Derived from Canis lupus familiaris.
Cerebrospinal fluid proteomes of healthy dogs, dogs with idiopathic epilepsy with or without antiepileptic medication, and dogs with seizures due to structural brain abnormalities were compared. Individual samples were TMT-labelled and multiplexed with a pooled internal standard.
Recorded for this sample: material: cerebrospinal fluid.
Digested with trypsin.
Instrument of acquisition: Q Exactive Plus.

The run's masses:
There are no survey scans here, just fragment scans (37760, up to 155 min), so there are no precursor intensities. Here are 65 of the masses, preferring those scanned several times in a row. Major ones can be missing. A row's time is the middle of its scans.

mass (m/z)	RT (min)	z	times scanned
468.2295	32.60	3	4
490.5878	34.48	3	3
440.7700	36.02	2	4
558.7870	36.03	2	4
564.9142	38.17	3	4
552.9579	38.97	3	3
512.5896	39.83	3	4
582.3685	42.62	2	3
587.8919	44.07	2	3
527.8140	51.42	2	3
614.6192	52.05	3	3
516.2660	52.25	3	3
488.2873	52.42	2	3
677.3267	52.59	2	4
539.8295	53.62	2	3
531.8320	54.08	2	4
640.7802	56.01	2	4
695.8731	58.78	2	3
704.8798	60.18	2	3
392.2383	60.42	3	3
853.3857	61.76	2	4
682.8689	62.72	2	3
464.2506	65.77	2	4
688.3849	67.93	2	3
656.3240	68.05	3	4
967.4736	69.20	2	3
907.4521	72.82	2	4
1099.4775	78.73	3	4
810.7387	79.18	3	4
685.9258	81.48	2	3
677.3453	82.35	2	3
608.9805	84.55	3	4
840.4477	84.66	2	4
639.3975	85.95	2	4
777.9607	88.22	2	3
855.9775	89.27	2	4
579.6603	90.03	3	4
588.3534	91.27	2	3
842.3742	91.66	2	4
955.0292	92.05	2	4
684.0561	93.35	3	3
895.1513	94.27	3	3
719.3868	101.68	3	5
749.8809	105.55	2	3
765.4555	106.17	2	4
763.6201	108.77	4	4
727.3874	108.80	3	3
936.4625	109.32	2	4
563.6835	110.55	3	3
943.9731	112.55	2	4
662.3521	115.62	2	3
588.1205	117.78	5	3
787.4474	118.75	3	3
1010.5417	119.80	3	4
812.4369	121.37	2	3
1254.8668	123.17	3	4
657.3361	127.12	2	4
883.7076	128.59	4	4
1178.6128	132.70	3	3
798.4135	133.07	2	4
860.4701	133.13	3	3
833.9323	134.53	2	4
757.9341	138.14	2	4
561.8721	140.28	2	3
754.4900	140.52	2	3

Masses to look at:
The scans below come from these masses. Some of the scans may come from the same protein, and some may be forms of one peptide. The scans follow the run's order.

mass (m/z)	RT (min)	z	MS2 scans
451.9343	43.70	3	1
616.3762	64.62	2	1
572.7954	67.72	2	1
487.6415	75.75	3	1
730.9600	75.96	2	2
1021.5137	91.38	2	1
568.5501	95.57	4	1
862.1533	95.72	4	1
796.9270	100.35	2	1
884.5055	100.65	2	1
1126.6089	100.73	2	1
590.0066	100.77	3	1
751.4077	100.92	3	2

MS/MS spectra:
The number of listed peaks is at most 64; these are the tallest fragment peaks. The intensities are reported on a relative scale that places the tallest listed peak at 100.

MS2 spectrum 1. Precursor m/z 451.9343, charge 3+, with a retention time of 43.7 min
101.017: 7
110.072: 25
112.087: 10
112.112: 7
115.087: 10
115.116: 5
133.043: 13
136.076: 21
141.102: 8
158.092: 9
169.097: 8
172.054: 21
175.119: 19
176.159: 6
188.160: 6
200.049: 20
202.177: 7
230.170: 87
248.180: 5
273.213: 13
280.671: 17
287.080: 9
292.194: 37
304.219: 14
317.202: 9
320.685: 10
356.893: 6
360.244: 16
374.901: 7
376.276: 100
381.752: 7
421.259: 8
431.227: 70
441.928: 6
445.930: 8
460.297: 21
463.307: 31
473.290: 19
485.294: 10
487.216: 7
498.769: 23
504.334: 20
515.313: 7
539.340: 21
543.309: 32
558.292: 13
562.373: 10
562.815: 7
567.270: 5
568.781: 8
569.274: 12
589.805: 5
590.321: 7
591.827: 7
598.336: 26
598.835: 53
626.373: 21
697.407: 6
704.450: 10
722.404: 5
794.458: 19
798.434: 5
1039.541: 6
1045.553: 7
Fragment assignments: 376.276 [y1 +K[TMT6plex]]; 539.340 [y2 +Y]; 626.373 [y3 +S]; 697.407 [y4 +A]; 794.458 [y5 +P]; 317.202 [b1 +[TMT6plex]-S]; 280.671 [b3^2 +SR]; 543.309 [b3-17]; 320.685 [b4-17^2]; 798.434 [b6-17]; 445.930 [prec-18^3]; 112.087 [immonium R-17]; 136.076 [immonium Y]; 230.170 [whole tag]
Ranking:
- [TMT6plex]-SSRPASYK[TMT6plex] - 99%

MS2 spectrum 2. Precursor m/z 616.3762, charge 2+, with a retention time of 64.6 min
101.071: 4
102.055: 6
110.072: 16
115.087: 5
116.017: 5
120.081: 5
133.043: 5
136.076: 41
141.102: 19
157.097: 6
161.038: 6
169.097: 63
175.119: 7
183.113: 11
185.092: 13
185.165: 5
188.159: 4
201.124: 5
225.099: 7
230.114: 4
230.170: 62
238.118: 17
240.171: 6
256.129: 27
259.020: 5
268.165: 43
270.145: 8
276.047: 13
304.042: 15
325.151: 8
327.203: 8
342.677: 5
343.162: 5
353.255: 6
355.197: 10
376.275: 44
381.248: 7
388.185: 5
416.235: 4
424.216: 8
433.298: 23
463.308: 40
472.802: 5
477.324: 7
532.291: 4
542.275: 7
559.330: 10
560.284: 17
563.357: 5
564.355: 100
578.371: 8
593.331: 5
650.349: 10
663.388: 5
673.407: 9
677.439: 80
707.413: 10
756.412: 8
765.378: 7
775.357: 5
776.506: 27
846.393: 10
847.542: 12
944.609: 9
Fragment assignments: 376.275 [y1 +K[TMT6plex]]; 463.308 [y2 +S]; 564.355 [y3 +T]; 677.439 [y4 +I]; 776.506 [y5 +V]; 847.542 [y6 +A]; 472.802 [y7^2 +P]; 201.124 [b2 +LS]; 183.113 [b2-18]; 270.145 [b3-18]; 238.118 [int SPA-18]; 256.129 [int SPA]; 268.165 [int PAV]; 343.162 [int SSPA]; 355.197 [int SPAV]; 381.248 [int PAVI]; 230.170 [whole tag]
Ranking:
- LSSPAVITSK[TMT6plex] - 99%

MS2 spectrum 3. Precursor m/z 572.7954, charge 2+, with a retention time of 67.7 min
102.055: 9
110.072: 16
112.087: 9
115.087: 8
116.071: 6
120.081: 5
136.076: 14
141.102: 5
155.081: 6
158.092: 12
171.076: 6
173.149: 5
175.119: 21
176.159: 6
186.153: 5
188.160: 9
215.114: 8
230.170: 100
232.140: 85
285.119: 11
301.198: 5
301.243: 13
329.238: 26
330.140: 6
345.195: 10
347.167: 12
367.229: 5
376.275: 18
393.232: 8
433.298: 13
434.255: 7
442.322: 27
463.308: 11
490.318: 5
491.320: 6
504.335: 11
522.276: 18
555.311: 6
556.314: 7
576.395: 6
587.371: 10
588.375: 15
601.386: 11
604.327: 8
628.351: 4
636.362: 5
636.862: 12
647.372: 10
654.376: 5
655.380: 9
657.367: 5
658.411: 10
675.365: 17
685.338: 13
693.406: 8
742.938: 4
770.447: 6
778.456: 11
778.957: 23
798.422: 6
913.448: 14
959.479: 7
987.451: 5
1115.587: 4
Fragment assignments: 175.119 [y1 +R]; 232.140 [y2 +G]; 347.167 [y3 +N[Deamidated]]; 393.232 [b1 +[TMT6plex]-Y]; 522.276 [b2 +E]; 685.338 [b3 +Y]; 798.422 [b4 +L]; 913.448 [b5 +N[Deamidated]]; 158.092 [y1-17]; 215.114 [y2-17]; 330.140 [y3-17]; 102.055 [immonium E]; 112.087 [immonium R-17]; 136.076 [immonium Y]; 230.170 [whole tag]
Ranking:
- [TMT6plex]-YEYLN[Deamidated]GR - 99%

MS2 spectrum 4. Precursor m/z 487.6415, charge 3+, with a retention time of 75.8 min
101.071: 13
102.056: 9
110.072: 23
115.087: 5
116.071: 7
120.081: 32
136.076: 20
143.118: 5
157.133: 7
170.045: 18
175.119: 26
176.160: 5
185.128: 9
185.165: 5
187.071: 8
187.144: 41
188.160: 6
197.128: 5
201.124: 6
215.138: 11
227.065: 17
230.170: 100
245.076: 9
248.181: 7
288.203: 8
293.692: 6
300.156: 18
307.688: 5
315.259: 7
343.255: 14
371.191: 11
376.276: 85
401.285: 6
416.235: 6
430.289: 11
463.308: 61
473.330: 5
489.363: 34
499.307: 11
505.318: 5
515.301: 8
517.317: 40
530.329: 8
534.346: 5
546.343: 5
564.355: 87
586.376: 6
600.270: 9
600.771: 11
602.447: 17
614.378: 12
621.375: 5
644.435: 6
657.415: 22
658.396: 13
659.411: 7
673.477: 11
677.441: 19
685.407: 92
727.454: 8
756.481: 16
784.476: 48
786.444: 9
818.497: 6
Against scan 2, this peptide measures about 229.16 Da heavier. The peaks in common include scan 2's y1, y2, y3 and y4. Moved by the same mass: scan 2's b2 to 430.289.
Fragment assignments: 376.276 [y1 +K[TMT6plex]]; 463.308 [y2 +S]; 564.355 [y3 +T]; 677.441 [y4 +I]; 343.255 [b1 +[TMT6plex]-L]; 430.289 [b2 +S]; 517.317 [b3 +S]; 685.407 [b5 +PA]; 784.476 [b6 +V]; 546.343 [y3-18]; 499.307 [b3-18]; 315.259 [a1]; 657.415 [a5]; 756.481 [a6]; 187.144 [int IT-28]; 197.128 [int IT-18]; 215.138 [int IT]; 230.170 [whole tag]
Ranking:
- [TMT6plex]-LSSPAVITSK[TMT6plex] - 99%

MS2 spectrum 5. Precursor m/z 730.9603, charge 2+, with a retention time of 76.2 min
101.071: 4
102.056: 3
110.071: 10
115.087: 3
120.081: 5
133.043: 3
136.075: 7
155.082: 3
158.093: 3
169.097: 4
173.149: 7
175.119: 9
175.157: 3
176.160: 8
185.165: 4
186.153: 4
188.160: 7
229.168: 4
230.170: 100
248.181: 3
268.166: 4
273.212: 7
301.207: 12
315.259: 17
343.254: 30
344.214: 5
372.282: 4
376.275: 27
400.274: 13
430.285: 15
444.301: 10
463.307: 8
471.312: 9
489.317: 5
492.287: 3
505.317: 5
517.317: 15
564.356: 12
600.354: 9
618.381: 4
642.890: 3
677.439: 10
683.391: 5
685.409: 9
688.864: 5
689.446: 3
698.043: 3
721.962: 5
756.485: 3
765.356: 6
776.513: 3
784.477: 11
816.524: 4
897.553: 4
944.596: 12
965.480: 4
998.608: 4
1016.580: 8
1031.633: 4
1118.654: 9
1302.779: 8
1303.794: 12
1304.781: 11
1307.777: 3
The same neutral mass as scan 4, in a different charge state and at about the same time. Recurring here: scan 4's b2, b3, b5, b6, y1, y2, y3 and y4.
Fragment assignments: 376.275 [y1 +K[TMT6plex]]; 463.307 [y2 +S]; 564.356 [y3 +T]; 677.439 [y4 +I]; 776.513 [y5 +V]; 944.596 [y7 +PA]; 1031.633 [y8 +S]; 1118.654 [y9 +S]; 343.254 [b1 +[TMT6plex]-L]; 430.285 [b2 +S]; 517.317 [b3 +S]; 685.409 [b5 +PA]; 784.477 [b6 +V]; 897.553 [b7 +I]; 998.608 [b8 +T]; 315.259 [a1]; 756.485 [a6]; 268.166 [int PAV]; 230.170 [whole tag]
Ranking:
- [TMT6plex]-LSSPAVITSK[TMT6plex] - 99%

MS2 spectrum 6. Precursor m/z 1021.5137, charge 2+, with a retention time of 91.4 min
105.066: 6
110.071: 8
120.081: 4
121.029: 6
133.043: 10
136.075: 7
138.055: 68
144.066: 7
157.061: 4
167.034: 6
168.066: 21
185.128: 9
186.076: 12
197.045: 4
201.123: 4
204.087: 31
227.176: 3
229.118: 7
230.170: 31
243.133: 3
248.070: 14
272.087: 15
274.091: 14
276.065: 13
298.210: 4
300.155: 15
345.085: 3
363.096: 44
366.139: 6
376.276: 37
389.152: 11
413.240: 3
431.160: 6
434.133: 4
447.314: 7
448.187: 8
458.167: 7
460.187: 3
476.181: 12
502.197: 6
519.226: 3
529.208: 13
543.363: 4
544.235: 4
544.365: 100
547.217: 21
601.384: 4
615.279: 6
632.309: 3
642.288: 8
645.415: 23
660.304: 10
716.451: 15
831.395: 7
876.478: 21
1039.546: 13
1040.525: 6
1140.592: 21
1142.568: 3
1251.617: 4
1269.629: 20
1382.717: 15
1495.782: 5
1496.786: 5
Fragment assignments: 376.276 [y1 +K[TMT6plex]]; 447.314 [y2 +A]; 544.365 [y3 +P]; 645.415 [y4 +T]; 716.451 [y5 +A]; 876.478 [y6 +C[Carbamidomethyl]]; 1039.546 [y7 +Y]; 1140.592 [y8 +T]; 1269.629 [y9 +E]; 1382.717 [y10 +L]; 248.070 [b2 +SC[Carbamidomethyl]]; 363.096 [b3 +D]; 476.181 [b4 +L]; 547.217 [b5 +A]; 660.304 [b6 +L]; 1251.617 [y9-18]; 345.085 [b3-18]; 458.167 [b4-18]; 529.208 [b5-18]; 642.288 [b6-18]; 448.187 [a4]; 519.226 [a5]; 632.309 [a6]; 185.128 [int LA]; 201.123 [int DL-28]; 227.176 [int LL]; 229.118 [int DL]; 243.133 [int LE]; 276.065 [int C[Carbamidomethyl]D]; 298.210 [int LAL]; 300.155 [int DLA]; 389.152 [int C[Carbamidomethyl]DL]; 413.240 [int DLAL]; 460.187 [int C[Carbamidomethyl]DLA]; 133.043 [immonium C(cam)]; 136.075 [immonium Y]; 230.170 [whole tag]
Ranking:
- SC[Carbamidomethyl]DLALLETYC[Carbamidomethyl]ATPAK[TMT6plex] - 99%

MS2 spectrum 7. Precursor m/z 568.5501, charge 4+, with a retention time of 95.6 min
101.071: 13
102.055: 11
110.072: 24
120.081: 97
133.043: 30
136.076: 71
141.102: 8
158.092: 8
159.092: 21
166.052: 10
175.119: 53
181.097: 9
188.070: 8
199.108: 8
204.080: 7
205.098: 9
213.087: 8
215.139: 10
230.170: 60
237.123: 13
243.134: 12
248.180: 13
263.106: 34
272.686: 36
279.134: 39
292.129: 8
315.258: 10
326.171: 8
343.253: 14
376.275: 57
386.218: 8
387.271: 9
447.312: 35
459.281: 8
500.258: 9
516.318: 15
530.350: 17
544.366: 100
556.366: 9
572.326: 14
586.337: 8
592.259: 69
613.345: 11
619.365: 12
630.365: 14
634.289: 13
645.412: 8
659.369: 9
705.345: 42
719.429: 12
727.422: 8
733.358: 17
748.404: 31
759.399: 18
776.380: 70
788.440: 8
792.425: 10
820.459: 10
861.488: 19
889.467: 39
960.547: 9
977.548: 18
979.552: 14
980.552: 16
Compared with scan 6, the neutral mass is about 229.16 Da heavier. Shared peaks include scan 6's y1, y2, y3 and y4. Shifted by that mass: that scan's b3 to 592.259, b4 to 705.345, b5 to 776.380, b6 to 889.467.
Fragment assignments: 376.275 [y1 +K[TMT6plex]]; 447.312 [y2 +A]; 544.366 [y3 +P]; 272.686 [y3^2]; 645.412 [y4 +T]; 748.404 [y11^2]; 592.259 [b3 +[TMT6plex]-SC[Carbamidomethyl]D]; 705.345 [b4 +L]; 776.380 [b5 +A]; 889.467 [b6 +L]; 102.055 [immonium E]; 133.043 [immonium C(cam)]; 136.076 [immonium Y]; 230.170 [whole tag]
Ranking:
- [TMT6plex]-SC[Carbamidomethyl]DLALLETYC[Carbamidomethyl]ATPAK[TMT6plex] - 99%

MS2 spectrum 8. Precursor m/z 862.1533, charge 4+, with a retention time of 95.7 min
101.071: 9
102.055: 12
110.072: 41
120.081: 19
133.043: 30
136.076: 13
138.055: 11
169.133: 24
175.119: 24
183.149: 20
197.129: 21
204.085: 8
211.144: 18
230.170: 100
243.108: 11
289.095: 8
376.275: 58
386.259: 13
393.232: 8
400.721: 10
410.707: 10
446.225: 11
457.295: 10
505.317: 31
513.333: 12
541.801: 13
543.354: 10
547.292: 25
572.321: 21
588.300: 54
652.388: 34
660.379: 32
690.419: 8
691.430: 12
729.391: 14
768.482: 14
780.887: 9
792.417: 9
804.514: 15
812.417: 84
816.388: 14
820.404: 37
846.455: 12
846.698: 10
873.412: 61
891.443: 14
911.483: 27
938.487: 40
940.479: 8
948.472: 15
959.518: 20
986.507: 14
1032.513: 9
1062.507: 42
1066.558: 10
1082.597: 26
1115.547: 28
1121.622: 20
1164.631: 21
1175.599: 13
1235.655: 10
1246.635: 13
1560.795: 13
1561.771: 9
Fragment assignments: 376.275 [y1 +K[TMT6plex]]; 505.317 [y2 +E]; 652.388 [y3 +F]; 812.417 [y4 +C[Carbamidomethyl]]; 911.483 [y5 +V]; 1121.622 [y7 +PL]; 1235.655 [y9 +GG]; 547.292 [b3 +[TMT6plex]-STE]; 660.379 [b4 +L]; 820.404 [b5 +C[Carbamidomethyl]]; 891.443 [b6 +A]; 948.472 [b7 +G]; 1062.507 [b8 +N]; 1175.599 [b9 +L]; 1246.635 [b10 +A]; 792.417 [a5]; 243.108 [int AGN]; 289.095 [int C[Carbamidomethyl]AG]; 101.071 [immonium Q]; 102.055 [immonium E]; 120.081 [immonium F]; 133.043 [immonium C(cam)]; 230.170 [whole tag]
Ranking:
- [TMT6plex]-STELC[Carbamidomethyl]AGNLAGGTDSC[Carbamidomethyl]QGDSGGPLVC[Carbamidomethyl]FEK[TMT6plex] - 99%

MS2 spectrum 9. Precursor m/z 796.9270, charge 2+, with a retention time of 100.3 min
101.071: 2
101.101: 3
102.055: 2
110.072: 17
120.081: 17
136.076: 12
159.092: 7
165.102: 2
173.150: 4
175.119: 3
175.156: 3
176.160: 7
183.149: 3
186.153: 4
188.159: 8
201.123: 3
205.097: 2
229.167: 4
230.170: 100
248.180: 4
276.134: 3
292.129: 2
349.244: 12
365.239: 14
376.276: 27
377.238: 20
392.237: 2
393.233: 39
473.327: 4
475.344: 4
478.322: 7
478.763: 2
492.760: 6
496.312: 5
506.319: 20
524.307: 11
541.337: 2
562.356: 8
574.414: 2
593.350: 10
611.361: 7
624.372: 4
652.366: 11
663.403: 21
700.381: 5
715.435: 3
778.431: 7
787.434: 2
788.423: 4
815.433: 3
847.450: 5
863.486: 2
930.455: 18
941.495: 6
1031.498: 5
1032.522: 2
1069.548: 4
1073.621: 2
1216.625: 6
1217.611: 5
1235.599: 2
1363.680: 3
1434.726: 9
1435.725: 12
Fragment assignments: 376.276 [y1 +K[TMT6plex]]; 562.356 [y2 +W]; 663.403 [y3 +T]; 778.431 [y4 +D]; 941.495 [y5 +Y]; 1069.548 [y6 +Q]; 1216.625 [y7 +F]; 377.238 [b1 +[TMT6plex]-F]; 524.307 [b2 +F]; 652.366 [b3 +Q]; 815.433 [b4 +Y]; 930.455 [b5 +D]; 1031.498 [b6 +T]; 349.244 [a1]; 496.312 [a2]; 624.372 [a3]; 787.434 [a4]; 788.423 [prec-17^2]; 101.071 [immonium Q]; 120.081 [immonium F]; 136.076 [immonium Y]; 159.092 [immonium W]; 230.170 [whole tag]
Ranking:
- [TMT6plex]-FFQYDTWK[TMT6plex] - 99%

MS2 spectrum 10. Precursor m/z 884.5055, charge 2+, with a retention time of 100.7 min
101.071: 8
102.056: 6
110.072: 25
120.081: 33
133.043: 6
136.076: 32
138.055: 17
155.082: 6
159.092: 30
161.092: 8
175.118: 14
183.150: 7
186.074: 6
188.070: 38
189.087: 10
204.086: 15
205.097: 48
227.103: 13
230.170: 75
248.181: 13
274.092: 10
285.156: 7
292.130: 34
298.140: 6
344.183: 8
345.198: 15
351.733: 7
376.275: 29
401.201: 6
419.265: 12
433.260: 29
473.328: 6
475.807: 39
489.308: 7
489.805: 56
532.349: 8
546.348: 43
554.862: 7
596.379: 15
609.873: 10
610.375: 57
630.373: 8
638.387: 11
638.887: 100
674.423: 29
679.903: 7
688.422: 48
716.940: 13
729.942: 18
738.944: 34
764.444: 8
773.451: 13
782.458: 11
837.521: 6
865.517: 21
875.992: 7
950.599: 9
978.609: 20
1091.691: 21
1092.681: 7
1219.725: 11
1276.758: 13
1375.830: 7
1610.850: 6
Fragment assignments: 205.097 [y1 +W]; 292.130 [y2 +S]; 345.198 [b1 +[TMT6plex]-D]; 865.517 [b3 +K[TMT6plex]Y]; 978.609 [b4 +I]; 1091.691 [b5 +L]; 546.348 [b5^2]; 1219.725 [b6 +Q]; 610.375 [b6^2]; 1276.758 [b7 +G]; 638.887 [b7^2]; 1375.830 [b8 +V]; 688.422 [b8^2]; 738.944 [b9^2 +T]; 782.458 [b10^2 +S]; 630.373 [b7-17^2]; 679.903 [b8-17^2]; 729.942 [b9-18^2]; 773.451 [b10-18^2]; 837.521 [a3]; 875.992 [prec-17^2]; 161.092 [int TS-28]; 189.087 [int TS]; 285.156 [int QGV]; 101.071 [immonium Q]; 136.076 [immonium Y]; 159.092 [immonium W]; 230.170 [whole tag]
Ranking:
- [TMT6plex]-DK[TMT6plex]YILQGVTSW - 99%

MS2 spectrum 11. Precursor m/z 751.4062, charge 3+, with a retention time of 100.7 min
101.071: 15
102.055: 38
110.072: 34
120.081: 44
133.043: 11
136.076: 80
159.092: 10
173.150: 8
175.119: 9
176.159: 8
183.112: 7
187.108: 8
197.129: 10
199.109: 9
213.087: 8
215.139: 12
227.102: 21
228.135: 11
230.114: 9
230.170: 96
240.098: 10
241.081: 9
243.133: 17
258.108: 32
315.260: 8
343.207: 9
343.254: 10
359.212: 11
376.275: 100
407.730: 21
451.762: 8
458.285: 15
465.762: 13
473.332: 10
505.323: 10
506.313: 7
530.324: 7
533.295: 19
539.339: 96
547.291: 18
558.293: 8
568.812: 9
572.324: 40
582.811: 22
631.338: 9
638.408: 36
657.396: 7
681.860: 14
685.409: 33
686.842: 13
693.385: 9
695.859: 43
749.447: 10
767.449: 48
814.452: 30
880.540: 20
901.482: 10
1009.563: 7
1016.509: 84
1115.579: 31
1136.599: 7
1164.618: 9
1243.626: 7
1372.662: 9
Fragment assignments: 376.275 [y1 +K[TMT6plex]]; 539.339 [y2 +Y]; 638.408 [y3 +V]; 767.449 [y4 +E]; 880.540 [y5 +I]; 359.212 [b1 +[TMT6plex]-E]; 458.285 [b2 +V]; 572.324 [b3 +N]; 685.409 [b4 +L]; 814.452 [b5 +E]; 901.482 [b6 +S]; 1016.509 [b7 +D]; 1115.579 [b8 +V]; 1243.626 [b9 +Q]; 215.139 [int LE-28]; 228.135 [int NL]; 230.114 [int QE-28]; 240.098 [int QE-18]; 243.133 [int LE]; 258.108 [int QE]; 101.071 [immonium Q]; 102.055 [immonium E]; 136.076 [immonium Y]; 230.170 [whole tag]
Ranking:
- [TMT6plex]-EVNLESDVQEIEVYK[TMT6plex] - 99%

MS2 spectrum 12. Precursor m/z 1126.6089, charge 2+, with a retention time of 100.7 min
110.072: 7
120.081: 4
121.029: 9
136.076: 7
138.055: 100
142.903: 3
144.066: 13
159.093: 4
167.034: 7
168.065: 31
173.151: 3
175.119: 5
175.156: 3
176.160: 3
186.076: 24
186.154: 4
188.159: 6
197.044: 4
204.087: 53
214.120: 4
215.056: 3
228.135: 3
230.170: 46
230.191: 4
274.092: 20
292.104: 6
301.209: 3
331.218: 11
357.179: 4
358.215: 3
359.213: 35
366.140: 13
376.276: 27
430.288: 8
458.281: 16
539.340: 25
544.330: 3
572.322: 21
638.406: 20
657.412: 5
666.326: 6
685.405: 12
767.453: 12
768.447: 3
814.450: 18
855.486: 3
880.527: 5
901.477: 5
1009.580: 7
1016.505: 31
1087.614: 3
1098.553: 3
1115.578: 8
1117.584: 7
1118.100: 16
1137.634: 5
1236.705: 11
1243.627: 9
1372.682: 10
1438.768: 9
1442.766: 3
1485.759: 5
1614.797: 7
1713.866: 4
The same neutral mass as scan 11, in a different charge state and at about the same time. The peaks in common include that scan's b7, b8, b9, y1, y2, y3, y4 and y5.
Fragment assignments: 376.276 [y1 +K[TMT6plex]]; 539.340 [y2 +Y]; 638.406 [y3 +V]; 767.453 [y4 +E]; 880.527 [y5 +I]; 1009.580 [y6 +E]; 1137.634 [y7 +Q]; 1236.705 [y8 +V]; 1438.768 [y10 +SD]; 359.213 [b1 +[TMT6plex]-E]; 458.281 [b2 +V]; 572.322 [b3 +N]; 685.405 [b4 +L]; 814.450 [b5 +E]; 901.477 [b6 +S]; 1016.505 [b7 +D]; 1115.578 [b8 +V]; 1243.627 [b9 +Q]; 1372.682 [b10 +E]; 1485.759 [b11 +I]; 1614.797 [b12 +E]; 1713.866 [b13 +V]; 1098.553 [b8-17]; 331.218 [a1]; 430.288 [a2]; 544.330 [a3]; 657.412 [a4]; 1117.584 [prec-18^2]; 1118.100 [prec-17^2]; 214.120 [int VN]; 228.135 [int NL]; 357.179 [int NLE]; 136.076 [immonium Y]; 230.170 [whole tag]
Ranking:
- [TMT6plex]-EVNLESDVQEIEVYK[TMT6plex] - 99%

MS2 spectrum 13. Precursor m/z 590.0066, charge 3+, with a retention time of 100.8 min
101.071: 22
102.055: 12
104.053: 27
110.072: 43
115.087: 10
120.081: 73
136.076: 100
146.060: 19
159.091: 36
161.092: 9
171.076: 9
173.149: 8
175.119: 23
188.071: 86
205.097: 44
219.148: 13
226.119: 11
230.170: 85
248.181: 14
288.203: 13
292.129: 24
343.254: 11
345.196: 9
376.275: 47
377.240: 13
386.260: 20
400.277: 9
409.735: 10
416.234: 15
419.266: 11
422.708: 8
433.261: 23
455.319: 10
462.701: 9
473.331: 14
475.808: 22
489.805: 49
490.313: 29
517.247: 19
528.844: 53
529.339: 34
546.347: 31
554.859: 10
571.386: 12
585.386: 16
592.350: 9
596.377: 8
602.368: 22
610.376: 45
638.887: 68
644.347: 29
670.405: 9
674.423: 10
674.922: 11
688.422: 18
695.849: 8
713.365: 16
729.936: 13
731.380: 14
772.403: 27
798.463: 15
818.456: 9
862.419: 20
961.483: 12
Same neutral mass as scan 10, at another charge and at about the same time. Shared peaks include scan 10's b1, b5^2, b6^2, b7^2, b8^2, y1 and y2.
Fragment assignments: 205.097 [y1 +W]; 292.129 [y2 +S]; 345.196 [b1 +[TMT6plex]-D]; 433.261 [b3^2 +K[TMT6plex]Y]; 489.805 [b4^2 +I]; 546.347 [b5^2 +L]; 610.376 [b6^2 +Q]; 638.887 [b7^2 +G]; 688.422 [b8^2 +V]; 772.403 [y7-18]; 729.936 [b9-18^2]; 101.071 [immonium Q]; 136.076 [immonium Y]; 159.091 [immonium W]; 230.170 [whole tag]
Ranking:
- [TMT6plex]-DK[TMT6plex]YILQGVTSW - 99%

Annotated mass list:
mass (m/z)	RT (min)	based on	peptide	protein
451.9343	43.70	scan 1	[TMT6plex]-SSRPASYK[TMT6plex]	PLG
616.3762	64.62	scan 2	LSSPAVITSK[TMT6plex]	PLG
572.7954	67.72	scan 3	[TMT6plex]-YEYLN[Deamidated]GR	PLG
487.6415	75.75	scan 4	[TMT6plex]-LSSPAVITSK[TMT6plex]	PLG
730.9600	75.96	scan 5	[TMT6plex]-LSSPAVITSK[TMT6plex]	PLG
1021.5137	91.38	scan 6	SC[Carbamidomethyl]DLALLETYC[Carbamidomethyl]ATPAK[TMT6plex]	IGF2
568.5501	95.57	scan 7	[TMT6plex]-SC[Carbamidomethyl]DLALLETYC[Carbamidomethyl]ATPAK[TMT6plex]	IGF2
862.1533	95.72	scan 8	[TMT6plex]-STELC[Carbamidomethyl]AGNLAGGTDSC[Carbamidomethyl]QGDSGGPLVC[Carbamidomethyl]FEK[TMT6plex]	PLG
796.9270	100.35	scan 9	[TMT6plex]-FFQYDTWK[TMT6plex]	IGF2
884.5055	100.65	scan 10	[TMT6plex]-DK[TMT6plex]YILQGVTSW	PLG
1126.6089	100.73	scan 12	[TMT6plex]-EVNLESDVQEIEVYK[TMT6plex]	PLG
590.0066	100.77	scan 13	[TMT6plex]-DK[TMT6plex]YILQGVTSW	PLG
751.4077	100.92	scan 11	[TMT6plex]-EVNLESDVQEIEVYK[TMT6plex]	PLG

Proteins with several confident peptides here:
- Scans 1, 2, 3, 4, 5, 8, 10, 11, 12 and 13: 6 peptides of Plasminogen (PLG, A0A8C0N481). These scans cover residues 629-636, 644-658, 673-682, 734-740 and 743-782 of its 812 residues.
- Scans 6, 7 and 9: 2 peptides of Insulin-like growth factor 2 (IGF2, A0A8C0TRR4). These scans cover residues 411-426 and 450-457 of its 542 residues.